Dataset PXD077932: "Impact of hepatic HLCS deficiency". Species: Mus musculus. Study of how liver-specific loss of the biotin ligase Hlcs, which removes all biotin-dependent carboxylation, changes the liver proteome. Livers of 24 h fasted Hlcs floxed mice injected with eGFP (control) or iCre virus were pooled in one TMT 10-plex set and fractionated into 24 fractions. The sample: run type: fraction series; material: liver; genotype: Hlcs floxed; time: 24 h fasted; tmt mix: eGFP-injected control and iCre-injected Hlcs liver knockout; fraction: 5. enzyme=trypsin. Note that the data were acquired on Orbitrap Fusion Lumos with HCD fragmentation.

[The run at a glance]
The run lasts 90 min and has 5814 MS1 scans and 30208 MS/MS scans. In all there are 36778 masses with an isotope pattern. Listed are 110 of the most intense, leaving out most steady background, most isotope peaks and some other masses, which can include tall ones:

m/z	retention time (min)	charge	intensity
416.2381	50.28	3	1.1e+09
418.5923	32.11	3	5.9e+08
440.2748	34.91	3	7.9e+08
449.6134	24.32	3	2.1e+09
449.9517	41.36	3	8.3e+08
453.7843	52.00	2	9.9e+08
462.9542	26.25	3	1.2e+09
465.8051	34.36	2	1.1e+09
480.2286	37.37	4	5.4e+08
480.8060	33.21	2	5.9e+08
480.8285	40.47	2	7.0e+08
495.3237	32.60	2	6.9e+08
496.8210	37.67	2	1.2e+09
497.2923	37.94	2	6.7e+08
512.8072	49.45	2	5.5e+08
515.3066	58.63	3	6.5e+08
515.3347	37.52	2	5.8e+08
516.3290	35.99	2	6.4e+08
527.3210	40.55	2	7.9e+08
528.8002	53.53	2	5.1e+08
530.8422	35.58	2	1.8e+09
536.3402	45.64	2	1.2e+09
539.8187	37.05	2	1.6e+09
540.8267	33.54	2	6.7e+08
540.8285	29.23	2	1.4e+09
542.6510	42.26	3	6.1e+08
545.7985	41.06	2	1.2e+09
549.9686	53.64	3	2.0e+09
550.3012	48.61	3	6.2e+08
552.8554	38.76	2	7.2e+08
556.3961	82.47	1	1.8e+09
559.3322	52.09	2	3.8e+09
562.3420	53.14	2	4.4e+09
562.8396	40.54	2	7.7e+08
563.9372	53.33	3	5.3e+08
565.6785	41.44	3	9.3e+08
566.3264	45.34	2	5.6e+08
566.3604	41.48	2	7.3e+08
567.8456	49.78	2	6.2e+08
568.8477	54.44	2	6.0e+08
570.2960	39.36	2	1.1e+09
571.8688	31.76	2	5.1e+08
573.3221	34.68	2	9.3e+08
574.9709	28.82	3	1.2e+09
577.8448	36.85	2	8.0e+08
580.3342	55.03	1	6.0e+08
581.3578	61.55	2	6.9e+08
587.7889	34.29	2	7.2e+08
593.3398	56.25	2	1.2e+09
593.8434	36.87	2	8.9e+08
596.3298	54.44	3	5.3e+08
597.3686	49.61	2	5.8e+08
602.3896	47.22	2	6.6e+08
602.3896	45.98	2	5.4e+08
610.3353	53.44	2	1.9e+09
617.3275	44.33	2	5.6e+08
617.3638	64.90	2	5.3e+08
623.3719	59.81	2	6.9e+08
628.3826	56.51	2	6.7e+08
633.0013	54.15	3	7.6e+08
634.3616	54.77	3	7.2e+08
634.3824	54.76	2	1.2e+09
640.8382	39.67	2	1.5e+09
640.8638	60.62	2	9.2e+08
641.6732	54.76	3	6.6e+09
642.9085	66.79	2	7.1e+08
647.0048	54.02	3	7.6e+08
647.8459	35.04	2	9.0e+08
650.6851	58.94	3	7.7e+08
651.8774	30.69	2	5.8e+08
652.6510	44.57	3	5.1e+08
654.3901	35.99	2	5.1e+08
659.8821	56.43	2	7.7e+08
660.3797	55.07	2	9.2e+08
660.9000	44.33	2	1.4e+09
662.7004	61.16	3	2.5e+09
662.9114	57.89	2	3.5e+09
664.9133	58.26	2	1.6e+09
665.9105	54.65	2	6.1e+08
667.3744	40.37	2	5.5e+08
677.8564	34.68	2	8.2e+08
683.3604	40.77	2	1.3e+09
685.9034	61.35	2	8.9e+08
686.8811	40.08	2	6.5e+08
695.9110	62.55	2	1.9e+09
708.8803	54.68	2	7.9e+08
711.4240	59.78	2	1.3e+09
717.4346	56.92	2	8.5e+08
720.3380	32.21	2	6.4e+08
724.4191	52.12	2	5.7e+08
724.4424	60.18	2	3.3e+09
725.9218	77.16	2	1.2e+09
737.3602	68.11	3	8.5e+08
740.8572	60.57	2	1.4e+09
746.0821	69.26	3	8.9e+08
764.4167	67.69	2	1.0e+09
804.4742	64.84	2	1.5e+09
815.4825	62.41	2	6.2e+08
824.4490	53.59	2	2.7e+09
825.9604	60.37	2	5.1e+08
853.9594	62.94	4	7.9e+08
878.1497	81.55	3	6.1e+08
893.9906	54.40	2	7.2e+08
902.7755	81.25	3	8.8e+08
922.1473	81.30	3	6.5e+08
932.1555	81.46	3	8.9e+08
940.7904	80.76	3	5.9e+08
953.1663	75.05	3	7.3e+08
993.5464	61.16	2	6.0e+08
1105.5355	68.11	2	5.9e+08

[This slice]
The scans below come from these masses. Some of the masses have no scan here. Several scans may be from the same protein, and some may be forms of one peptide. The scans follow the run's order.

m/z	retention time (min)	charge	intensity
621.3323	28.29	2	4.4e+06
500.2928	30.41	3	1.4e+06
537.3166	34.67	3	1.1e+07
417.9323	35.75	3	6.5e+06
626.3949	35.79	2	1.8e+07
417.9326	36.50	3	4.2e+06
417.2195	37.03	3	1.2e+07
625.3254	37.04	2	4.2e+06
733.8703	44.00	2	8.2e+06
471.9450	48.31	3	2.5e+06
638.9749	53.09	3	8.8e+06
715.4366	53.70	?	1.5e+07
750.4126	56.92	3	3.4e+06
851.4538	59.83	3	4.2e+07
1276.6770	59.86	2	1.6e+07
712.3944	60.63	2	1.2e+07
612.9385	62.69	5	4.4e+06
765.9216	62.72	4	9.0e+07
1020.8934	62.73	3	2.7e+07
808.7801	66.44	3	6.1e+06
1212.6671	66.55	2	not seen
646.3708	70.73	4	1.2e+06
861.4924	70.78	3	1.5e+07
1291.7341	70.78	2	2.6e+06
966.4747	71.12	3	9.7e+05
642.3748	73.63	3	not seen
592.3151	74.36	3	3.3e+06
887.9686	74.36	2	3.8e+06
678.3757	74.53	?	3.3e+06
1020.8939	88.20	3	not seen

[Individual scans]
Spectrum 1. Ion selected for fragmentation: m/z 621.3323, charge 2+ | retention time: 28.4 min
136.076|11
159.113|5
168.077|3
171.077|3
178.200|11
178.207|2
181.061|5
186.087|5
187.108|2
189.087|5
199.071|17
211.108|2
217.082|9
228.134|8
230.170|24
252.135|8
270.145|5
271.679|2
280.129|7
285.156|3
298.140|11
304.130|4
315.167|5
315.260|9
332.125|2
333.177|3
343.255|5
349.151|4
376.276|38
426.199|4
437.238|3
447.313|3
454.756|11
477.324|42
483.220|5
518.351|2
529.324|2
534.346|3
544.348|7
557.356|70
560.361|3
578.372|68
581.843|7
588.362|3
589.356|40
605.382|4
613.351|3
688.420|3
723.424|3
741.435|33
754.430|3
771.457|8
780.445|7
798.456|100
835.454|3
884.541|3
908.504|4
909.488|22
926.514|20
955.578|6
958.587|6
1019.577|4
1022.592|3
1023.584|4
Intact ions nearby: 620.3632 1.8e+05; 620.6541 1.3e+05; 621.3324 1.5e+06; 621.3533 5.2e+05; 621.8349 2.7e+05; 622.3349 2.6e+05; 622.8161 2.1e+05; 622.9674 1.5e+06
Marked peaks: 376.276 -> y1+, 477.324 -> y2+, 578.372 -> y3+, 741.435 -> y4+, 798.456 -> y5+, 926.514 -> y6+, 217.082 -> b2+, 560.361 -> y3-H2O+, 723.424 -> y4-H2O+, 780.445 -> y5-H2O+, 908.504 -> y6-H2O+, 909.488 -> y6-NH3+, 454.756 -> y6-H2O++, 199.071 -> b2-H2O+, 298.140 -> b3-H2O+, 426.199 -> b4-H2O+, 483.220 -> b5-H2O+, 189.087 -> a2+, 159.113 -> int(SV-CO), 186.087 -> int(QG), 187.108 -> int(SV), 228.134 -> int(VQ), 285.156 -> int(VQG), 315.167 -> int(SVQ), 349.151 -> int(QGY), 136.076 -> immonium Y, 230.170 -> cleaved tag
Hits:
* ESVQGYTTK[+229.1629]: 99%

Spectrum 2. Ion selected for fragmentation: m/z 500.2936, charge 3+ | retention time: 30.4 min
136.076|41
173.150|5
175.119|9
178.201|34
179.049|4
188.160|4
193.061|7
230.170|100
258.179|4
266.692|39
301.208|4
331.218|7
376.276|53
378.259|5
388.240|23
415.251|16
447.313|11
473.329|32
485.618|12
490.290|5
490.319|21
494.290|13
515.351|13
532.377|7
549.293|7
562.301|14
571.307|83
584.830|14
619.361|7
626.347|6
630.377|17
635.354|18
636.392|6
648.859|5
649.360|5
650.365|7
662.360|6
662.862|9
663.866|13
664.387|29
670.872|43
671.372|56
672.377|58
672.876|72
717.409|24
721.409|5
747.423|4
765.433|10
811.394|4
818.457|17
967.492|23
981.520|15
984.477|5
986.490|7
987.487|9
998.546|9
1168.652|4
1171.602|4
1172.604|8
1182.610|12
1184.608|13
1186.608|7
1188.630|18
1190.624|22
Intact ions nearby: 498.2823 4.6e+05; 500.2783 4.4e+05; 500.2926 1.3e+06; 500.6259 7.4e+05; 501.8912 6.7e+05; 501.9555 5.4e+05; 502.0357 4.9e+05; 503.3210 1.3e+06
Marked peaks: 376.276 -> y1+, 532.377 -> y2+, 266.692 -> y2++, 998.546 -> y6+, 1168.652 -> y8+, 584.830 -> y8++, 331.218 -> b1+, 388.240 -> b2+, 664.387 -> b4+, 765.433 -> b5+, 967.492 -> b7+, 562.301 -> b8++, 515.351 -> y2-NH3+, 258.179 -> y2-NH3++, 630.377 -> y3-NH3+, 717.409 -> y4-NH3+, 818.457 -> y5-NH3+, 981.520 -> y6-NH3+, 747.423 -> b5-H2O+, 473.329 -> a3+, 636.392 -> a4+, 494.290 -> precursor-H2O+++, 136.076 -> immonium Y, 230.170 -> cleaved tag
Hits:
* [+229.1629]-TGIYTSDRK[+229.1629]: 99%

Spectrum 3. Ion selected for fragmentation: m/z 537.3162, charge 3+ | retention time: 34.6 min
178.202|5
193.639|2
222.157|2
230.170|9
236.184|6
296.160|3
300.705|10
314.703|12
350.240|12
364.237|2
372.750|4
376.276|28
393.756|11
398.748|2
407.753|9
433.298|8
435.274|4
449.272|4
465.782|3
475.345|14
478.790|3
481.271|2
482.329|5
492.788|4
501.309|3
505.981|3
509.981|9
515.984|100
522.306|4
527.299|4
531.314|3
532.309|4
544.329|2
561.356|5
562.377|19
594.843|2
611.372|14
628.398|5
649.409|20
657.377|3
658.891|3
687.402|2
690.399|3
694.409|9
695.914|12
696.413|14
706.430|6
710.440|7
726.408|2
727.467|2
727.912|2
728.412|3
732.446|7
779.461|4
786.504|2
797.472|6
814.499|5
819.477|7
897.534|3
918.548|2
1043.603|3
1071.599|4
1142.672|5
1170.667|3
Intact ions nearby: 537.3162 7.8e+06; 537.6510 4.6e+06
Marked peaks: 376.276 -> y1+, 475.345 -> y2+, 562.377 -> y3+, 649.409 -> y4+, 193.639 -> b1++, 628.398 -> b3+, 314.703 -> b3++, 727.467 -> b4+, 364.237 -> b4++, 814.499 -> b5+, 407.753 -> b5++, 481.271 -> b6++, 732.446 -> y5-CH4SO+, 819.477 -> y6-CH4SO+, 918.548 -> y7-CH4SO+, 482.329 -> b2-NH3+, 611.372 -> b3-NH3+, 710.440 -> b4-NH3+, 797.472 -> b5-NH3+, 398.748 -> b5-H2O++, 897.534 -> b6-CH4SO+, 1071.599 -> b8-CH4SO+, 1170.667 -> b9-CH4SO+, 786.504 -> a5+, 515.984 -> precursor-CH4SO+++, 531.314 -> precursor-H2O+++, 230.170 -> cleaved tag
Hits:
* [+229.1629]-RIEVSM[+15.9949]SSVK[+229.1629]: 99%

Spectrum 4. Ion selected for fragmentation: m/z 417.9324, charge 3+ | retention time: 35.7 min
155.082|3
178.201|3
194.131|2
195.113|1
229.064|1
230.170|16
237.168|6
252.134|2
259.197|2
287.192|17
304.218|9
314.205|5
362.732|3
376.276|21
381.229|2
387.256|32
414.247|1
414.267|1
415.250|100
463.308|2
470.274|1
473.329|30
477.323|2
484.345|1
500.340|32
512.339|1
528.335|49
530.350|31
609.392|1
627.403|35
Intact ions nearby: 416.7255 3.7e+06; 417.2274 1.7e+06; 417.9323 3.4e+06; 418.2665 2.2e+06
Marked peaks: 376.276 -> y1+, 473.329 -> y2+, 237.168 -> y2++, 530.350 -> y3+, 627.403 -> y4+, 314.205 -> y4++, 362.732 -> y5++, 287.192 -> b1+, 415.250 -> b2+, 528.335 -> b3+, 512.339 -> y3-H2O+, 609.392 -> y4-H2O+, 259.197 -> a1+, 387.256 -> a2+, 500.340 -> a3+, 155.082 -> int(PG), 195.113 -> int(PP), 252.134 -> int(PPG), 230.170 -> cleaved tag
Hits:
* [+229.1629]-GQLPPGPK[+229.1629]: 99%

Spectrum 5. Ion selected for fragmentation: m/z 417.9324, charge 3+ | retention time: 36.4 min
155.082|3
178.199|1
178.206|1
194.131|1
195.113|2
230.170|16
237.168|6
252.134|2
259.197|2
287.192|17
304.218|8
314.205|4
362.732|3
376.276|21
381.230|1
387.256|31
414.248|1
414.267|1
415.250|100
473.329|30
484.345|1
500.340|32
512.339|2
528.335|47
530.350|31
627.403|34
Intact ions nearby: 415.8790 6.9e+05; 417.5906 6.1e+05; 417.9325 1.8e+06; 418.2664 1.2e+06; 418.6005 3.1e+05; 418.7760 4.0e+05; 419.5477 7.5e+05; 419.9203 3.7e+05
Same precursor as scan 4. The peaks in common include scan 4's b3+, y1+, y2+, y2++, y3+, y4+, y4++ and y5++.
Marked peaks: 376.276 -> y1+, 473.329 -> y2+, 237.168 -> y2++, 530.350 -> y3+, 627.403 -> y4+, 314.205 -> y4++, 362.732 -> y5++, 287.192 -> b1+, 415.250 -> b2+, 528.335 -> b3+, 512.339 -> y3-H2O+, 259.197 -> a1+, 387.256 -> a2+, 500.340 -> a3+, 155.082 -> int(PG), 195.113 -> int(PP), 252.134 -> int(PPG), 230.170 -> cleaved tag
Hits:
* [+229.1629]-GQLPPGPK[+229.1629]: 99%

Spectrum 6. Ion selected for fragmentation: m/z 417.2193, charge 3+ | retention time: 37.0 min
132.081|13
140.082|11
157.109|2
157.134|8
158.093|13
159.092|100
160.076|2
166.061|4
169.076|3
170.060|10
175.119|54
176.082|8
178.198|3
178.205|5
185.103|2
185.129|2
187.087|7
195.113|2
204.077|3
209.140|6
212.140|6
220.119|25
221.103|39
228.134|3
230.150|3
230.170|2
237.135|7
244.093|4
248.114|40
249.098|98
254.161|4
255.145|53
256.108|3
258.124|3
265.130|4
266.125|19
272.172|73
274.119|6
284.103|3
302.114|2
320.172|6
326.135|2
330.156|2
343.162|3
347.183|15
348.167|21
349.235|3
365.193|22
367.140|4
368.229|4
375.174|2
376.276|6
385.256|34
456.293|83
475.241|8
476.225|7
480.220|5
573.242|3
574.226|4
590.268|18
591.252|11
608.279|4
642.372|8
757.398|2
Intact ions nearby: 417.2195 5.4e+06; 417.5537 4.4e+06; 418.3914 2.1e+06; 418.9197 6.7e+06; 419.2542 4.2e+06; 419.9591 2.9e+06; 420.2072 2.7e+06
Marked peaks: 175.119 -> y1+, 272.172 -> y2+, 385.256 -> y3+, 456.293 -> y4+, 642.372 -> y5+, 757.398 -> y6+, 266.125 -> b2+, 365.193 -> b3+, 608.279 -> b5+, 157.109 -> y1-H2O+, 158.093 -> y1-NH3+, 254.161 -> y2-H2O+, 255.145 -> y2-NH3+, 368.229 -> y3-NH3+, 248.114 -> b2-H2O+, 249.098 -> b2-NH3+, 347.183 -> b3-H2O+, 348.167 -> b3-NH3+, 475.241 -> b4-H2O+, 476.225 -> b4-NH3+, 590.268 -> b5-H2O+, 591.252 -> b5-NH3+, 157.134 -> int(AI-CO), 185.129 -> int(AI), 209.140 -> int(HV-CO), 228.134 -> int(VQ), 237.135 -> int(HV), 244.093 -> int(QD), 258.124 -> int(WA), 274.119 -> int(DW-CO), 302.114 -> int(DW), 343.162 -> int(VQD), 480.220 -> int(HVQD), 159.092 -> immonium W
Hits:
* QHVQDWAIPR: 99%

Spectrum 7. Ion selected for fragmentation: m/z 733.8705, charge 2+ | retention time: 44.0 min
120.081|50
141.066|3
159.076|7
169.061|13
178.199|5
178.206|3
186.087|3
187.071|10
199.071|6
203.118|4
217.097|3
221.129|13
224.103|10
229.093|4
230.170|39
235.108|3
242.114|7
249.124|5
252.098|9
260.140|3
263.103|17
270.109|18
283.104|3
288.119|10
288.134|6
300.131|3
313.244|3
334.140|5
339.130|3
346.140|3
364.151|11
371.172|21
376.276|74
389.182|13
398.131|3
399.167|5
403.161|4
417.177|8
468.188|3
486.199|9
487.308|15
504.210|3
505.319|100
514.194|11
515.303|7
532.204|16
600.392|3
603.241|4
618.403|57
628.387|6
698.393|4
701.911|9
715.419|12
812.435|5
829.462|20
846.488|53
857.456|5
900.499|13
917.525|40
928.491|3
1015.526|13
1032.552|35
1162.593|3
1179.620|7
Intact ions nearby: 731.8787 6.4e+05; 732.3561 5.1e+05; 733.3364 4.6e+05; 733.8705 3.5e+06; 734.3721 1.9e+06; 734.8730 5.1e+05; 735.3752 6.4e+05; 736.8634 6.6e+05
Marked peaks: 376.276 -> y1+, 505.319 -> y2+, 618.403 -> y3+, 846.488 -> y5+, 917.525 -> y6+, 1032.552 -> y7+, 1179.620 -> y8+, 187.071 -> b2+, 288.119 -> b3+, 487.308 -> y2-H2O+, 600.392 -> y3-H2O+, 715.419 -> y4-NH3+, 829.462 -> y5-NH3+, 900.499 -> y6-NH3+, 1015.526 -> y7-NH3+, 1162.593 -> y8-NH3+, 169.061 -> b2-H2O+, 270.109 -> b3-H2O+, 417.177 -> b4-H2O+, 532.204 -> b5-H2O+, 603.241 -> b6-H2O+, 159.076 -> a2+, 186.087 -> int(AN), 221.129 -> int(TF-CO), 229.093 -> int(NN), 235.108 -> int(FD-CO), 249.124 -> int(TF), 263.103 -> int(FD), 300.131 -> int(ANN), 334.140 -> int(FDA), 346.140 -> int(TFD-H2O), 364.151 -> int(TFD), 120.081 -> immonium F, 230.170 -> cleaved tag
Hits:
* EGTFDANNLEK[+229.1629]: 99%

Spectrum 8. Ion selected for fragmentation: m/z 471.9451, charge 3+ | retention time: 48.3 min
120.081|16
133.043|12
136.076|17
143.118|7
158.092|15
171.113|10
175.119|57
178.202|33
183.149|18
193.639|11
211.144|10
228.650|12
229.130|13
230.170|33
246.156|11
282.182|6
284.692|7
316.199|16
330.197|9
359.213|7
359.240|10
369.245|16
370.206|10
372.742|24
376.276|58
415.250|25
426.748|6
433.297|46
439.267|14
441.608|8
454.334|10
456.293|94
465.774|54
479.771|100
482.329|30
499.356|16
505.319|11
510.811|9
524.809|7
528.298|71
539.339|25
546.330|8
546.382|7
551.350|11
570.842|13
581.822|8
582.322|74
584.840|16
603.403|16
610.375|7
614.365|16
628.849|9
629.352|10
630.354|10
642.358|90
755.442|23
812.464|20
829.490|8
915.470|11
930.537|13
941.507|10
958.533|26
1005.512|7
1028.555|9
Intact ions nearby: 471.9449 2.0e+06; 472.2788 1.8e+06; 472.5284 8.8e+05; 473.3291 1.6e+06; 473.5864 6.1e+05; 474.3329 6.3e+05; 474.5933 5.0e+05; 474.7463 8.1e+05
Marked peaks: 175.119 -> y1+, 246.156 -> y2+, 359.240 -> y3+, 456.293 -> y4+, 228.650 -> y4++, 642.358 -> y6+, 755.442 -> y7+, 915.470 -> y8+, 1028.555 -> y9+, 193.639 -> b1++, 499.356 -> b2+, 330.197 -> b3++, 829.490 -> b5+, 415.250 -> b5++, 958.533 -> b6+, 479.771 -> b6++, 528.298 -> b7++, 584.840 -> b8++, 158.092 -> y1-NH3+, 229.130 -> y2-NH3+, 439.267 -> y4-NH3+, 482.329 -> b2-NH3+, 812.464 -> b5-NH3+, 941.507 -> b6-NH3+, 930.537 -> a6+, 143.118 -> int(LG-CO), 171.113 -> int(LG), 183.149 -> int(PL-CO), 211.144 -> int(PL), 282.182 -> int(PLA), 133.043 -> immonium C(cam), 230.170 -> cleaved tag
Hits:
* [+229.1629]-RLC[+57.0215]LGEPLAR: 99%

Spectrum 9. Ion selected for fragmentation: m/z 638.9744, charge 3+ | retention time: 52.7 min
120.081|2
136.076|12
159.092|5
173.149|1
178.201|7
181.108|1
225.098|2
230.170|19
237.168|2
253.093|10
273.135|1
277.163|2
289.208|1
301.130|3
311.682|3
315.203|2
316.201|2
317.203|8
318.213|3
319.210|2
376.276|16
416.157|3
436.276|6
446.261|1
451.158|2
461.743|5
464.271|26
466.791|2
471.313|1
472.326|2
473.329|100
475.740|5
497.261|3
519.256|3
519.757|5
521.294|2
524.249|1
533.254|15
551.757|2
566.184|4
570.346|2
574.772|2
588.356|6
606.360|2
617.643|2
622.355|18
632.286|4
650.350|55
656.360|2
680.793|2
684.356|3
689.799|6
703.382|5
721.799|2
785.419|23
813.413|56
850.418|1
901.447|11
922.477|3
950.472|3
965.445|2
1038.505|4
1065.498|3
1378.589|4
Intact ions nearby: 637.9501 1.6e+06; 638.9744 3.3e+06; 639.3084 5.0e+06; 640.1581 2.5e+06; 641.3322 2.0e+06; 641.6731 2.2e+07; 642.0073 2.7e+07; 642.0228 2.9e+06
Marked peaks: 376.276 -> y1+, 473.329 -> y2+, 237.168 -> y2++, 588.356 -> y3+, 703.382 -> y4+, 850.418 -> y5+, 965.445 -> y6+, 551.757 -> y7++, 317.203 -> b1+, 464.271 -> b2+, 650.350 -> b3+, 813.413 -> b4+, 950.472 -> b5+, 475.740 -> b5++, 1065.498 -> b6+, 533.254 -> b6++, 721.799 -> b9++, 570.346 -> y3-H2O+, 901.447 -> y6-CH4SO+, 1038.505 -> y7-CH4SO+, 519.757 -> y7-CH4SO++, 446.261 -> b2-H2O+, 524.249 -> b6-H2O++, 1378.589 -> b9-CH4SO+, 289.208 -> a1+, 436.276 -> a2+, 622.355 -> a3+, 785.419 -> a4+, 922.477 -> a5+, 617.643 -> precursor-CH4SO+++, 225.098 -> int(HD-CO), 253.093 -> int(HD), 273.135 -> int(YH-CO), 301.130 -> int(YH), 416.157 -> int(YHD), 120.081 -> immonium F, 136.076 -> immonium Y, 159.092 -> immonium W, 230.170 -> cleaved tag
Hits:
* [+229.1629]-SFWYHDM[+15.9949]DDPK[+229.1629]: 99%

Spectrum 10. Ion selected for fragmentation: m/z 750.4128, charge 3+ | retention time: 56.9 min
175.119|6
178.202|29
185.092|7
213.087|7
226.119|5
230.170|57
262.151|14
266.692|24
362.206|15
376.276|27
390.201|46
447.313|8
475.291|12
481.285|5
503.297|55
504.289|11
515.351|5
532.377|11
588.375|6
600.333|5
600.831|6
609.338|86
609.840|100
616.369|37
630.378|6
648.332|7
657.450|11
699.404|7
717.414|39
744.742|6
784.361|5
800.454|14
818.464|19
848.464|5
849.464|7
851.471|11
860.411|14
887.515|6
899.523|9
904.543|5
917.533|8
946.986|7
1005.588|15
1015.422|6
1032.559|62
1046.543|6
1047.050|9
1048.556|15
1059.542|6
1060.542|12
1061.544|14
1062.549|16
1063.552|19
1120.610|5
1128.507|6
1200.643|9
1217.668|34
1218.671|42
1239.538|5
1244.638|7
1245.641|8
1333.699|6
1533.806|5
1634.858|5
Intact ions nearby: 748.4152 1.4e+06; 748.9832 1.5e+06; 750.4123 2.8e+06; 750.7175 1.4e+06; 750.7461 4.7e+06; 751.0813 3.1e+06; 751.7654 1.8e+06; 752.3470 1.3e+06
Marked peaks: 376.276 -> y1+, 532.377 -> y2+, 266.692 -> y2++, 904.543 -> y6+, 1005.588 -> y7+, 503.297 -> y7++, 1120.610 -> y8+, 1217.668 -> y9+, 609.338 -> y9++, 390.201 -> b1+, 616.369 -> b3+, 717.414 -> b4+, 818.464 -> b5+, 917.533 -> b6+, 1032.559 -> b7+, 1244.638 -> b9+, 515.351 -> y2-NH3+, 630.378 -> y3-NH3+, 887.515 -> y6-NH3+, 1200.643 -> y9-NH3+, 600.333 -> y9-H2O++, 699.404 -> b4-H2O+, 800.454 -> b5-H2O+, 899.523 -> b6-H2O+, 362.206 -> a1+, 475.291 -> a2+, 588.375 -> a3+, 744.742 -> precursor-NH3+++, 185.092 -> int(DP-CO), 213.087 -> int(DP), 230.170 -> cleaved tag, 600.831 -> y9-H2O++ isotope, 609.840 -> y9++ isotope, 1218.671 -> y9+ isotope, 1245.641 -> b9+ isotope
Hits:
* [+229.1629]-C[+57.0215]LLTTVDPDTGISDRK[+229.1629]: 99%

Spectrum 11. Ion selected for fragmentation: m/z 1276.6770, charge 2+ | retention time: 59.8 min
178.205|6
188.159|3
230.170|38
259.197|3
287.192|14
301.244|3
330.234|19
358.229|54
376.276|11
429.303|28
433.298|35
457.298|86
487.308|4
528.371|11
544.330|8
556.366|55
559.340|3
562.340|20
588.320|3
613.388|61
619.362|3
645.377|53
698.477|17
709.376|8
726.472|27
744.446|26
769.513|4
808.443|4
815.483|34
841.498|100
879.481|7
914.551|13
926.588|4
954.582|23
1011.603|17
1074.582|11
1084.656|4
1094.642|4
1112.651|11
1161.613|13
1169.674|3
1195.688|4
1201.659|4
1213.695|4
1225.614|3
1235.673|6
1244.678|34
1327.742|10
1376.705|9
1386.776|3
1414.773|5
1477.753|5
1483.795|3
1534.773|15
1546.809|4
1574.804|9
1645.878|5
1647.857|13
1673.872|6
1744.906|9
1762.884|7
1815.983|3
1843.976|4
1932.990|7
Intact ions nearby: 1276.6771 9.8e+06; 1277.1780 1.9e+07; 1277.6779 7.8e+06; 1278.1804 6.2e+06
Marked peaks: 376.276 -> y1+, 433.298 -> y2+, 562.340 -> y3+, 709.376 -> y4+, 808.443 -> y5+, 879.481 -> y6+, 1225.614 -> y9+, 287.192 -> b1+, 358.229 -> b2+, 457.298 -> b3+, 556.366 -> b4+, 613.388 -> b5+, 726.472 -> b6+, 841.498 -> b7+, 954.582 -> b8+, 1011.603 -> b9+, 1112.651 -> b10+, 1213.695 -> b11+, 1327.742 -> b12+, 1414.773 -> b13+, 1574.804 -> b14+, 1673.872 -> b15+, 1744.906 -> b16+, 1843.976 -> b17+, 544.330 -> y3-H2O+, 645.377 -> y4-CH4SO+, 744.446 -> y5-CH4SO+, 815.483 -> y6-CH4SO+, 914.551 -> y7-CH4SO+, 1074.582 -> y8-CH4SO+, 1161.613 -> y9-CH4SO+, 1376.705 -> y11-CH4SO+, 1477.753 -> y12-CH4SO+, 1534.773 -> y13-CH4SO+, 1647.857 -> y14-CH4SO+, 1762.884 -> y15-CH4SO+, 1932.990 -> y17-CH4SO+, 1094.642 -> b10-H2O+, 1195.688 -> b11-H2O+, 259.197 -> a1+, 330.234 -> a2+, 429.303 -> a3+, 528.371 -> a4+, 698.477 -> a6+, 926.588 -> a8+, 1084.656 -> a10+, 1386.776 -> a13+, 1546.809 -> a14+, 1645.878 -> a15+, 1815.983 -> a17+, 1244.678 -> precursor-CH4SO++, 230.170 -> cleaved tag
Hits:
* [+229.1629]-GAVVGIDLGTTNSC[+57.0215]VAVM[+15.9949]EGK[+229.1629]: 99%

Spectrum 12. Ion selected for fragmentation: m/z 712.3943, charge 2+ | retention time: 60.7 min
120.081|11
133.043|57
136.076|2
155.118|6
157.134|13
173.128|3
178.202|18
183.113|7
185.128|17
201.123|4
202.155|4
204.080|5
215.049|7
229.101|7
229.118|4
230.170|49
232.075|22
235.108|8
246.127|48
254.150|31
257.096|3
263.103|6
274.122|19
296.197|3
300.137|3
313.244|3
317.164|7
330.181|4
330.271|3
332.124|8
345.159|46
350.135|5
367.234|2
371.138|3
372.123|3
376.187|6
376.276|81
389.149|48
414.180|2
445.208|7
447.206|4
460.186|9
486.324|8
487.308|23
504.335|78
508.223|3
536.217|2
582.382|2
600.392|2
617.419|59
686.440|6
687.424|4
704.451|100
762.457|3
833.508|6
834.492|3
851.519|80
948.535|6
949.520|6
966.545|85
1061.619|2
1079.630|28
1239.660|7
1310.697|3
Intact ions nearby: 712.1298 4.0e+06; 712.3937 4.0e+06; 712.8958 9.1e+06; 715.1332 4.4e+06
Marked peaks: 376.276 -> y1+, 504.335 -> y2+, 617.419 -> y3+, 704.451 -> y4+, 851.519 -> y5+, 966.545 -> y6+, 1079.630 -> y7+, 1239.660 -> y8+, 1310.697 -> y9+, 185.128 -> b2+, 345.159 -> b3+, 486.324 -> y2-H2O+, 487.308 -> y2-NH3+, 600.392 -> y3-NH3+, 686.440 -> y4-H2O+, 687.424 -> y4-NH3+, 833.508 -> y5-H2O+, 834.492 -> y5-NH3+, 948.535 -> y6-H2O+, 949.520 -> y6-NH3+, 1061.619 -> y7-H2O+, 157.134 -> a2+, 317.164 -> a3+, 173.128 -> int(SL-CO), 183.113 -> int(SL-H2O), 201.123 -> int(SL), 204.080 -> int(AC[+57.0215]-CO), 229.118 -> int(LD), 232.075 -> int(AC[+57.0215]), 235.108 -> int(FS), 246.127 -> int(C[+57.0215]L-CO), 263.103 -> int(DF), 274.122 -> int(C[+57.0215]L), 332.124 -> int(DFS-H2O), 350.135 -> int(DFS), 376.187 -> int(LDF), 389.149 -> int(C[+57.0215]LD), 460.186 -> int(AC[+57.0215]LD), 536.217 -> int(C[+57.0215]LDF), 120.081 -> immonium F, 133.043 -> immonium C(cam), 230.170 -> cleaved tag
Hits:
* IAC[+57.0215]LDFSLQK[+229.1629]: 99%

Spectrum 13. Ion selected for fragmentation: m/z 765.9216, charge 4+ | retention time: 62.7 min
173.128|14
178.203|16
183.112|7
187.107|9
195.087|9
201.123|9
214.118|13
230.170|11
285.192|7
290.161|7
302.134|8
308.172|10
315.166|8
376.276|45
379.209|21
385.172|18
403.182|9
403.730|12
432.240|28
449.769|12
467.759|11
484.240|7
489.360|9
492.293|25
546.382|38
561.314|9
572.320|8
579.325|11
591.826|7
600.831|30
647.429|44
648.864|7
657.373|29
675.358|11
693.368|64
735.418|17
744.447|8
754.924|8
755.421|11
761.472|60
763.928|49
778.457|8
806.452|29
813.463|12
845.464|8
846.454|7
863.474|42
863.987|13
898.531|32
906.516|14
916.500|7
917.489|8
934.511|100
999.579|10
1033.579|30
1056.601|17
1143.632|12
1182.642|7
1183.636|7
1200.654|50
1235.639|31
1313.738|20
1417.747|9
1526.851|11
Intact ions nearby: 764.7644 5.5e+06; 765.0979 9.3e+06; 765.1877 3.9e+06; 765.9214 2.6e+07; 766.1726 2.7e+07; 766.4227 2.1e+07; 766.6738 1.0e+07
Marked peaks: 376.276 -> y1+, 489.360 -> y2+, 546.382 -> y3+, 647.429 -> y4+, 761.472 -> y5+, 898.531 -> y6+, 449.769 -> y6++, 999.579 -> y7+, 1056.601 -> y8+, 1143.632 -> y9+, 572.320 -> y9++, 1200.654 -> y10+, 600.831 -> y10++, 1313.738 -> y11+, 657.373 -> y11++, 735.418 -> y13++, 1526.851 -> y14+, 763.928 -> y14++, 813.463 -> y15++, 863.987 -> y16++, 195.087 -> b2+, 308.172 -> b3+, 379.209 -> b4+, 492.293 -> b5+, 579.325 -> b6+, 693.368 -> b7+, 806.452 -> b8+, 403.730 -> b8++, 863.474 -> b9+, 432.240 -> b9++, 934.511 -> b10+, 467.759 -> b10++, 1033.579 -> b11+, 1235.639 -> b13+, 744.447 -> y5-NH3+, 1182.642 -> y10-H2O+, 1183.636 -> y10-NH3+, 591.826 -> y10-H2O++, 648.864 -> y11-NH3++, 754.924 -> y14-H2O++, 755.421 -> y14-NH3++, 561.314 -> b6-H2O+, 675.358 -> b7-H2O+, 845.464 -> b9-H2O+, 846.454 -> b9-NH3+, 916.500 -> b10-H2O+, 917.489 -> b10-NH3+, 1417.747 -> b15-H2O+, 778.457 -> a8+, 906.516 -> a10+, 173.128 -> int(LS-CO), 183.112 -> int(LS-H2O), 187.107 -> int(VS), 201.123 -> int(LS), 214.118 -> int(VGG), 302.134 -> int(VSD), 315.166 -> int(LSN), 403.182 -> int(SDVT), 230.170 -> cleaved tag
Hits:
* HGLALSNLGAVSDVTVGGVIGSGTHNTGIK[+229.1629]: 99%

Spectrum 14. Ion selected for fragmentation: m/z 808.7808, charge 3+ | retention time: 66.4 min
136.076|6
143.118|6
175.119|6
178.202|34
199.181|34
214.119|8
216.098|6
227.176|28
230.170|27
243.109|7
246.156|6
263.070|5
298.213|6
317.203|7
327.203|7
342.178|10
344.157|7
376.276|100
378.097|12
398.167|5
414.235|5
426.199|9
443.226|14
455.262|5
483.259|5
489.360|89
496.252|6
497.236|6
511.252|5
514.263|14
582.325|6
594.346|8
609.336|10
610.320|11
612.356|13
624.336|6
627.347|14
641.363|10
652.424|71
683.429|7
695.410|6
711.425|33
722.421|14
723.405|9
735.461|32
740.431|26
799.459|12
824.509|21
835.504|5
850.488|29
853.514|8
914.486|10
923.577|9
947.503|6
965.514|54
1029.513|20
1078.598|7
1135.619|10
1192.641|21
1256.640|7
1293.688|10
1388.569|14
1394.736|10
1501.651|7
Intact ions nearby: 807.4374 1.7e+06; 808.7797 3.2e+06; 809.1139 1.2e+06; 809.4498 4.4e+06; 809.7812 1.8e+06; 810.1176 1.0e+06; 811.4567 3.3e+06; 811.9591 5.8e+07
Marked peaks: 376.276 -> y1+, 489.360 -> y2+, 652.424 -> y3+, 799.459 -> y4+, 914.486 -> y5+, 1029.513 -> y6+, 1256.640 -> y9+, 227.176 -> b2+, 298.213 -> b3+, 641.363 -> b7+, 740.431 -> b8+, 853.514 -> b9+, 735.461 -> y4-CH4SO+, 850.488 -> y5-CH4SO+, 965.514 -> y6-CH4SO+, 1078.598 -> y7-CH4SO+, 1135.619 -> y8-CH4SO+, 1192.641 -> y9-CH4SO+, 1293.688 -> y10-CH4SO+, 1394.736 -> y11-CH4SO+, 624.336 -> b7-NH3+, 722.421 -> b8-H2O+, 723.405 -> b8-NH3+, 835.504 -> b9-H2O+, 199.181 -> a2+, 214.119 -> int(NV), 216.098 -> int(TGG), 243.109 -> int(GAN), 263.070 -> int(DM[+15.9949]), 327.203 -> int(NVI), 342.178 -> int(GANV), 344.157 -> int(TGAN), 378.097 -> int(DDM[+15.9949]), 136.076 -> immonium Y, 230.170 -> cleaved tag
Hits:
* ILATGANVILTTGGIDDM[+15.9949]YLK[+229.1629]: 99%

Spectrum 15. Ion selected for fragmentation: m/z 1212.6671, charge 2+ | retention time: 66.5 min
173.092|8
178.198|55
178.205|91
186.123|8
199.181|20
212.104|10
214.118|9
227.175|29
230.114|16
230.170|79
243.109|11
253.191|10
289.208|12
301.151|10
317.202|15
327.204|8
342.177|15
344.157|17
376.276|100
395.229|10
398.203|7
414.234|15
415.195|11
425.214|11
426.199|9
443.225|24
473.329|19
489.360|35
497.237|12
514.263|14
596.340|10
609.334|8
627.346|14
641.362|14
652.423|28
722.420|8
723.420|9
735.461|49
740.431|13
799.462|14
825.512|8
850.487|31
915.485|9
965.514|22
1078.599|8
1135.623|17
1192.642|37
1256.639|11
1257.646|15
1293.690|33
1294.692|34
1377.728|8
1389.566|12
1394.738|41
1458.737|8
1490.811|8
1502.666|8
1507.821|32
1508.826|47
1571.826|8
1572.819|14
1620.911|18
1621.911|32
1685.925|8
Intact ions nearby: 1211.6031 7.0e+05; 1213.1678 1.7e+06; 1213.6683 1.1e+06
Same neutral mass as scan 14, in a different charge state and at about the same time. Recurring here: that scan's b2+, b7+, b8+, y1+, y2+, y3+, y4+ and y9+.
Marked peaks: 376.276 -> y1+, 489.360 -> y2+, 652.423 -> y3+, 799.462 -> y4+, 1256.639 -> y9+, 1458.737 -> y11+, 1571.826 -> y12+, 227.175 -> b2+, 641.362 -> b7+, 740.431 -> b8+, 735.461 -> y4-CH4SO+, 850.487 -> y5-CH4SO+, 965.514 -> y6-CH4SO+, 1078.599 -> y7-CH4SO+, 1135.623 -> y8-CH4SO+, 1192.642 -> y9-CH4SO+, 1293.690 -> y10-CH4SO+, 1394.738 -> y11-CH4SO+, 1507.821 -> y12-CH4SO+, 1620.911 -> y13-CH4SO+, 722.420 -> b8-H2O+, 199.181 -> a2+, 212.104 -> int(ATG-H2O), 230.114 -> int(ATG), 243.109 -> int(GAN), 301.151 -> int(ATGA), 327.204 -> int(NVI), 342.177 -> int(GANV), 344.157 -> int(TGAN), 230.170 -> cleaved tag, 1257.646 -> y9+ isotope, 1294.692 -> y10-CH4SO+ isotope, 1508.826 -> y12-CH4SO+ isotope, 1572.819 -> y12+ isotope, 1621.911 -> y13-CH4SO+ isotope
Hits:
* ILATGANVILTTGGIDDM[+15.9949]YLK[+229.1629]: 99%

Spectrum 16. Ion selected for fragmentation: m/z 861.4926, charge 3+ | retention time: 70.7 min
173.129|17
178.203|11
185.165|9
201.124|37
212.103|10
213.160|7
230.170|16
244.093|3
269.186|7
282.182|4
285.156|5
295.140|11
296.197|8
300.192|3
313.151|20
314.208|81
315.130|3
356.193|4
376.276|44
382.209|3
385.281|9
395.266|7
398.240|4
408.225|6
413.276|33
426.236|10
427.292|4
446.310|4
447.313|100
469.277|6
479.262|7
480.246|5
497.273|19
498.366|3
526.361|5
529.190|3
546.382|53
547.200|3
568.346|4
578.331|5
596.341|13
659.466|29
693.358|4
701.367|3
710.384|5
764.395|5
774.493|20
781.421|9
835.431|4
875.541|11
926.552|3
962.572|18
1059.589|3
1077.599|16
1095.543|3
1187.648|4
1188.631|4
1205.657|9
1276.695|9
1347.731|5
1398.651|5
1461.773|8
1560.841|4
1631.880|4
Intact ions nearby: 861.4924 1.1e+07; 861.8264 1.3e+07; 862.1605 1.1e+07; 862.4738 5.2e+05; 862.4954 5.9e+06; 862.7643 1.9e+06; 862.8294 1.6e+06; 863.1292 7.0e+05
Marked peaks: 376.276 -> y1+, 447.313 -> y2+, 546.382 -> y3+, 659.466 -> y4+, 774.493 -> y5+, 875.541 -> y6+, 962.572 -> y7+, 1077.599 -> y8+, 1205.657 -> y9+, 1276.695 -> y10+, 1347.731 -> y11+, 1461.773 -> y12+, 1560.841 -> y13+, 1631.880 -> y14+, 201.124 -> b2+, 314.208 -> b3+, 413.276 -> b4+, 526.361 -> b5+, 1059.589 -> y8-H2O+, 1187.648 -> y9-H2O+, 1188.631 -> y9-NH3+, 296.197 -> b3-H2O+, 395.266 -> b4-H2O+, 173.129 -> a2+, 385.281 -> a4+, 498.366 -> a5+, 185.165 -> int(LV-CO), 212.103 -> int(PN), 213.160 -> int(LV), 244.093 -> int(QD), 285.156 -> int(AVN), 295.140 -> int(PNT-H2O), 313.151 -> int(PNT), 315.130 -> int(AQD), 356.193 -> int(AVNA), 398.240 -> int(LAVN), 426.236 -> int(IPNT), 497.273 -> int(PNTLA), 596.341 -> int(PNTLAV), 230.170 -> cleaved tag
Hits:
* SLLVIPNTLAVNAAQDSTDLVAK[+229.1629]: 99%

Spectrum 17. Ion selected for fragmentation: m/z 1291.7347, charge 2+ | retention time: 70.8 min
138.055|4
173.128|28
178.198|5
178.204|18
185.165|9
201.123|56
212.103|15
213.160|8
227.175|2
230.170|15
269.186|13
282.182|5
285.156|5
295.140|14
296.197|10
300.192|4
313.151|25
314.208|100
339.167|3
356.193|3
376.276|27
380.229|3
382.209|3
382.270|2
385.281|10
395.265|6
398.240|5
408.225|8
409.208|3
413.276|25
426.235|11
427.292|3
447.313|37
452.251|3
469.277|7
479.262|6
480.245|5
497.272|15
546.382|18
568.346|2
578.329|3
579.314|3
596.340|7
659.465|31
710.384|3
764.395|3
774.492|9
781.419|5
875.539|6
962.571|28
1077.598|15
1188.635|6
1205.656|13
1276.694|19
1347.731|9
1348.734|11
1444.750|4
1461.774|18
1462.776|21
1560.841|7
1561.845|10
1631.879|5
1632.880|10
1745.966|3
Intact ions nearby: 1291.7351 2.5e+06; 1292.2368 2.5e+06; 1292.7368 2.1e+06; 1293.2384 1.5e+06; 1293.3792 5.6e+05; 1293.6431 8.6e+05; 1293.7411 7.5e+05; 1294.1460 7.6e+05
Same neutral mass as scan 16, in a different charge state and at about the same time. The peaks in common include that scan's y7+, y8+, y9+, y10+, y11+, y12+, y13+ and y14+.
Marked peaks: 376.276 -> y1+, 447.313 -> y2+, 546.382 -> y3+, 659.465 -> y4+, 774.492 -> y5+, 875.539 -> y6+, 962.571 -> y7+, 1077.598 -> y8+, 1205.656 -> y9+, 1276.694 -> y10+, 1347.731 -> y11+, 1461.774 -> y12+, 1560.841 -> y13+, 1631.879 -> y14+, 201.123 -> b2+, 314.208 -> b3+, 413.276 -> b4+, 1188.635 -> y9-NH3+, 1444.750 -> y12-NH3+, 296.197 -> b3-H2O+, 395.265 -> b4-H2O+, 173.128 -> a2+, 385.281 -> a4+, 185.165 -> int(LV-CO), 212.103 -> int(PN), 213.160 -> int(LV), 227.175 -> int(LL), 285.156 -> int(AVN), 295.140 -> int(PNT-H2O), 313.151 -> int(PNT), 356.193 -> int(AVNA), 398.240 -> int(LAVN), 426.235 -> int(IPNT), 497.272 -> int(PNTLA), 596.340 -> int(PNTLAV), 230.170 -> cleaved tag, 1348.734 -> y11+ isotope, 1462.776 -> y12+ isotope, 1561.845 -> y13+ isotope
Hits:
* SLLVIPNTLAVNAAQDSTDLVAK[+229.1629]: 99%

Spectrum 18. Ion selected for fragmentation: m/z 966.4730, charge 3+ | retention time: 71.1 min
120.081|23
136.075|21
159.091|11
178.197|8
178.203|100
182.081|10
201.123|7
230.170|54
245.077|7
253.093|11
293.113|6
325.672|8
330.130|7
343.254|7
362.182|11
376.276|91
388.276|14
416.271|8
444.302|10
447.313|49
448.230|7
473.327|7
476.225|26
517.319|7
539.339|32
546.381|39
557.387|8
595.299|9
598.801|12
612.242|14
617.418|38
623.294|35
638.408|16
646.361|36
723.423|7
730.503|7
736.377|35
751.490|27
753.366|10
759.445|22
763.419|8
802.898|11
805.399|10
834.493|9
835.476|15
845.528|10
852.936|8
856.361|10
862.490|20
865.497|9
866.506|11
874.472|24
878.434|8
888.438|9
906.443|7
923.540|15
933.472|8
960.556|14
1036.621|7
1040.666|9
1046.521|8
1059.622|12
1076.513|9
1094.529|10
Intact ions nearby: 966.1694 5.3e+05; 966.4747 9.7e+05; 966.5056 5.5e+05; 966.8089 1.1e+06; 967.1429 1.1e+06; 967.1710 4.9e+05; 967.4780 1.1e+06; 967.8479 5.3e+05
Marked peaks: nothing assigned
Hits: unassigned

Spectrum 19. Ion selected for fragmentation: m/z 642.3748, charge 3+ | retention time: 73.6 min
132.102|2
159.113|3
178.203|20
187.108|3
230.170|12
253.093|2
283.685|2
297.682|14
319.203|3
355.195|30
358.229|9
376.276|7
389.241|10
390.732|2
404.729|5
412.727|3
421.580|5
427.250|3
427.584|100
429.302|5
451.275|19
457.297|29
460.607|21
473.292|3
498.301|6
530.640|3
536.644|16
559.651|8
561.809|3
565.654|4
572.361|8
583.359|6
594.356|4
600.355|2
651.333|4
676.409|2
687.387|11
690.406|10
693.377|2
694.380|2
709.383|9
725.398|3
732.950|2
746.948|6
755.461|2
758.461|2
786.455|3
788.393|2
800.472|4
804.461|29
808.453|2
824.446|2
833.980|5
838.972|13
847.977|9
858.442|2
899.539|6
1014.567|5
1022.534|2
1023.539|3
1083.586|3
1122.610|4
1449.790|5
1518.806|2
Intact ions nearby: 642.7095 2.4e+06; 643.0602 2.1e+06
Marked peaks: 132.102 -> y1+, 358.229 -> b2+, 457.297 -> b3+, 594.356 -> b4+, 297.682 -> b4++, 709.383 -> b5+, 355.195 -> b5++, 808.453 -> b6+, 404.729 -> b6++, 583.359 -> b7++, 690.406 -> b9++, 746.948 -> b10++, 804.461 -> b11++, 847.977 -> b12++, 600.355 -> y9-NH3++, 838.972 -> b12-H2O++, 429.302 -> a3+, 572.361 -> int(DVK[+229.1629]), 687.387 -> int(DVK[+229.1629]D), 230.170 -> cleaved tag
Hits:
* [+229.1629]-GAVHDVK[+229.1629]DVLDSVL: 99%
Further peaks fit a co-eluting peptide: [+229.1629]-GTFASLSELHC[+57.0215]DK[+229.1629] [z=3] - 376.276 -> y1+, 651.333 -> y3+, 693.377 -> b5+, 788.393 -> y4+, 1022.534 -> b8+

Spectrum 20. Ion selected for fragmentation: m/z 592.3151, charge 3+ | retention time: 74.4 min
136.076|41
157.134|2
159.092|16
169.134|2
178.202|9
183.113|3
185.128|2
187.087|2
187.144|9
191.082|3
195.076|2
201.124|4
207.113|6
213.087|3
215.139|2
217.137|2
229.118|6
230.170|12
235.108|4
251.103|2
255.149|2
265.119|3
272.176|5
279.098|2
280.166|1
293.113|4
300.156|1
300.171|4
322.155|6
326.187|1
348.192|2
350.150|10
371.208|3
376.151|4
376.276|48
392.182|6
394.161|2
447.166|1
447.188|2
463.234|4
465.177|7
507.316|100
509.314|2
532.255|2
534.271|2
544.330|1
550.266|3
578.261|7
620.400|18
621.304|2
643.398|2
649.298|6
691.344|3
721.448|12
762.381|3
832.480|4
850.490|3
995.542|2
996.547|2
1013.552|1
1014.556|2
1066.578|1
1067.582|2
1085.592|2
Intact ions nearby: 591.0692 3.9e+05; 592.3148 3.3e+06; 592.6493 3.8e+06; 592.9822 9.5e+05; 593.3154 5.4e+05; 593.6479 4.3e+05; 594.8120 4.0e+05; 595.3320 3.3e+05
Marked peaks: 376.276 -> y1+, 507.316 -> y2+, 620.400 -> y3+, 721.448 -> y4+, 850.490 -> y5+, 1013.552 -> y6+, 229.118 -> b2+, 392.182 -> b3+, 578.261 -> b4+, 691.344 -> b5+, 762.381 -> b6+, 832.480 -> y5-H2O+, 995.542 -> y6-H2O+, 1066.578 -> y7-H2O+, 201.124 -> a2+, 550.266 -> a4+, 157.134 -> int(LA-CO), 185.128 -> int(LA), 187.144 -> int(TI-CO), 207.113 -> int(AY-CO), 215.139 -> int(TI), 235.108 -> int(AY), 251.103 -> int(DY-CO), 265.119 -> int(YE-CO), 272.176 -> int(WL-CO), 279.098 -> int(DY), 293.113 -> int(YE), 300.171 -> int(WL), 322.155 -> int(YW-CO), 348.192 -> int(LAY), 350.150 -> int(YW), 371.208 -> int(WLA), 376.151 -> int(YET-H2O), 394.161 -> int(YET), 463.234 -> int(YWL), 465.177 -> int(DYW), 534.271 -> int(YWLA), 136.076 -> immonium Y, 159.092 -> immonium W, 230.170 -> cleaved tag, 996.547 -> y6-H2O+ isotope
Hits:
* LDYWLAYETIMK[+229.1629]: 99%

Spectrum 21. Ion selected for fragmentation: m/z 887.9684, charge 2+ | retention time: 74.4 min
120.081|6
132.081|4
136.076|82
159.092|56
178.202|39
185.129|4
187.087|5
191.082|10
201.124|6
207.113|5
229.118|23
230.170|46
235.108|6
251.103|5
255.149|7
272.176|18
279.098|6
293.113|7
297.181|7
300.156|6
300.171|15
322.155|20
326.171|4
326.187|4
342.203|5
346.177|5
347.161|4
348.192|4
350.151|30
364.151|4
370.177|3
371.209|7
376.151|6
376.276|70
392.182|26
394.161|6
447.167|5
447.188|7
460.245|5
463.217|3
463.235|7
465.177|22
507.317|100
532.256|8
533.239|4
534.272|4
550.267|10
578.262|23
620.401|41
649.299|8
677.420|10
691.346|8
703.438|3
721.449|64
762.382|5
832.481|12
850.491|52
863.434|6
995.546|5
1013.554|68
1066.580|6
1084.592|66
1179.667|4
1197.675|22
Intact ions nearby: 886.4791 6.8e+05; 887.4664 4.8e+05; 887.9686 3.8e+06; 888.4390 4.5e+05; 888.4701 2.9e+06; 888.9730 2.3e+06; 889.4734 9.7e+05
The same neutral mass as scan 20, in a different charge state and at about the same time. Recurring here: that scan's b5+, b6+, y1+, y2+, y3+, y4+, y5+ and y6+.
Marked peaks: 376.276 -> y1+, 507.317 -> y2+, 620.401 -> y3+, 721.449 -> y4+, 850.491 -> y5+, 1013.554 -> y6+, 1084.592 -> y7+, 1197.675 -> y8+, 229.118 -> b2+, 392.182 -> b3+, 578.262 -> b4+, 691.346 -> b5+, 762.382 -> b6+, 703.438 -> y4-H2O+, 832.481 -> y5-H2O+, 995.546 -> y6-H2O+, 1066.580 -> y7-H2O+, 1179.667 -> y8-H2O+, 201.124 -> a2+, 550.267 -> a4+, 185.129 -> int(LA), 207.113 -> int(AY-CO), 235.108 -> int(AY), 251.103 -> int(DY-CO), 272.176 -> int(WL-CO), 279.098 -> int(DY), 293.113 -> int(YE), 300.171 -> int(WL), 322.155 -> int(YW-CO), 348.192 -> int(LAY), 350.151 -> int(YW), 364.151 -> int(AYE), 371.209 -> int(WLA), 376.151 -> int(YET-H2O), 394.161 -> int(YET), 463.235 -> int(YWL), 465.177 -> int(DYW), 534.272 -> int(YWLA), 136.076 -> immonium Y, 159.092 -> immonium W, 230.170 -> cleaved tag
Hits:
* LDYWLAYETIMK[+229.1629]: 99%

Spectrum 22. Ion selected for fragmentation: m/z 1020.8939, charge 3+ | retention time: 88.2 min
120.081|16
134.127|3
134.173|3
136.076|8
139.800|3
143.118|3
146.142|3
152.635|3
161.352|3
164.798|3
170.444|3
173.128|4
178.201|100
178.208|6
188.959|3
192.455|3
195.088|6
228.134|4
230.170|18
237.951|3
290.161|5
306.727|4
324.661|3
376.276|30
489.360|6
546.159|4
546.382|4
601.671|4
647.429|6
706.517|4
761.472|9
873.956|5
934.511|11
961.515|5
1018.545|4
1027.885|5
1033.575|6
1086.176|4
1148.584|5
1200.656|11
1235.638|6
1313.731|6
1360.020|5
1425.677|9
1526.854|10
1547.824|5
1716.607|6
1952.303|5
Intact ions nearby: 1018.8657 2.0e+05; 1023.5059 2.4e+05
The same neutral mass as scan 13, at another charge, but 26 min later. Shared peaks include that scan's y1+, y2+, y3+, y4+, y5+, y10+, y11+ and y14+.
Marked peaks: 376.276 -> y1+, 489.360 -> y2+, 546.382 -> y3+, 647.429 -> y4+, 761.472 -> y5+, 1200.656 -> y10+, 1313.731 -> y11+, 1526.854 -> y14+, 195.088 -> b2+, 934.511 -> b10+, 1033.575 -> b11+, 1235.638 -> b13+, 228.134 -> int(GAV), 230.170 -> cleaved tag
Hits:
* HGLALSNLGAVSDVTVGGVIGSGTHNTGIK[+229.1629]: 90%

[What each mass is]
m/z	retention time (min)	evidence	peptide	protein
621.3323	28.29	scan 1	ESVQGYTTK[+229.1629]	Usp10
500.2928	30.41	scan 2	[+229.1629]-TGIYTSDRK[+229.1629]	Mrpl41
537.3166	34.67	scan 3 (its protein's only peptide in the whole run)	[+229.1629]-RIEVSM[+15.9949]SSVK[+229.1629]	Lgals3bp (rests on one peptide)
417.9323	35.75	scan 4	[+229.1629]-GQLPPGPK[+229.1629]	Cyp2f2
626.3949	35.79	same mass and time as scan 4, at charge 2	[+229.1629]-GQLPPGPK[+229.1629]	Cyp2f2
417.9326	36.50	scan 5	[+229.1629]-GQLPPGPK[+229.1629]	Cyp2f2
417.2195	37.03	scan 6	QHVQDWAIPR	Gulo
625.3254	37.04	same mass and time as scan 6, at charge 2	QHVQDWAIPR	Gulo
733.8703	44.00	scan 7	EGTFDANNLEK[+229.1629]	Mrpl41
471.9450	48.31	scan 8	[+229.1629]-RLC[+57.0215]LGEPLAR	Cyp2f2
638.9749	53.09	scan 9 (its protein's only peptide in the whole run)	[+229.1629]-SFWYHDM[+15.9949]DDPK[+229.1629]	Btd (rests on one peptide)
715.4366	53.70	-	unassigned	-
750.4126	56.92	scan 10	[+229.1629]-C[+57.0215]LLTTVDPDTGISDRK[+229.1629]	Mtarc1
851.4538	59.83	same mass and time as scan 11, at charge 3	[+229.1629]-GAVVGIDLGTTNSC[+57.0215]VAVM[+15.9949]EGK[+229.1629]	Hspa9
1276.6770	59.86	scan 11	[+229.1629]-GAVVGIDLGTTNSC[+57.0215]VAVM[+15.9949]EGK[+229.1629]	Hspa9
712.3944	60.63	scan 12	IAC[+57.0215]LDFSLQK[+229.1629]	Tcp1
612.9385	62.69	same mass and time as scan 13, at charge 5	HGLALSNLGAVSDVTVGGVIGSGTHNTGIK[+229.1629]	Gulo
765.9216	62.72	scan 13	HGLALSNLGAVSDVTVGGVIGSGTHNTGIK[+229.1629]	Gulo
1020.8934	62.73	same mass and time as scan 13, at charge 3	HGLALSNLGAVSDVTVGGVIGSGTHNTGIK[+229.1629]	Gulo
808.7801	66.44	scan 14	ILATGANVILTTGGIDDM[+15.9949]YLK[+229.1629]	Tcp1
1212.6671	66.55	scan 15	ILATGANVILTTGGIDDM[+15.9949]YLK[+229.1629]	Tcp1
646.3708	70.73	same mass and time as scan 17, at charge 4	SLLVIPNTLAVNAAQDSTDLVAK[+229.1629]	Tcp1
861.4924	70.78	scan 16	SLLVIPNTLAVNAAQDSTDLVAK[+229.1629]	Tcp1
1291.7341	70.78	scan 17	SLLVIPNTLAVNAAQDSTDLVAK[+229.1629]	Tcp1
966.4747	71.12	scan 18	unassigned	-
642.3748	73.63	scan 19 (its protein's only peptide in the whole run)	[+229.1629]-GAVHDVK[+229.1629]DVLDSVL	DCD of Homo sapiens, a contaminant (rests on one peptide)
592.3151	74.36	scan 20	LDYWLAYETIMK[+229.1629]	Gulo
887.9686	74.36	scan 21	LDYWLAYETIMK[+229.1629]	Gulo
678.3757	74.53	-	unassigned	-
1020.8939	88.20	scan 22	HGLALSNLGAVSDVTVGGVIGSGTHNTGIK[+229.1629]	Gulo

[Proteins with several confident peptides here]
- Scans 2 and 7: 2 peptides of Large ribosomal subunit protein mL41 (Mrpl41, Q9CQN7). These scans cover residues 39-47 and 104-114 of its 135 residues.
- Scans 4, 5 and 8: 2 peptides of Cytochrome P450 2F2 (Cyp2f2, P33267). These scans cover residues 28-35 and 434-443 of its 491 residues.
- Scans 6, 13, 20, 21 and 22: 3 peptides of L-gulonolactone oxidase (Gulo, P58710). These scans cover residues 103-132, 304-313 and 377-388 of its 440 residues.
- Scans 12, 14, 15, 16 and 17: 3 peptides of T-complex protein 1 subunit alpha (Tcp1, P11983). These scans cover residues 234-243, 278-298 and 444-466 of its 556 residues.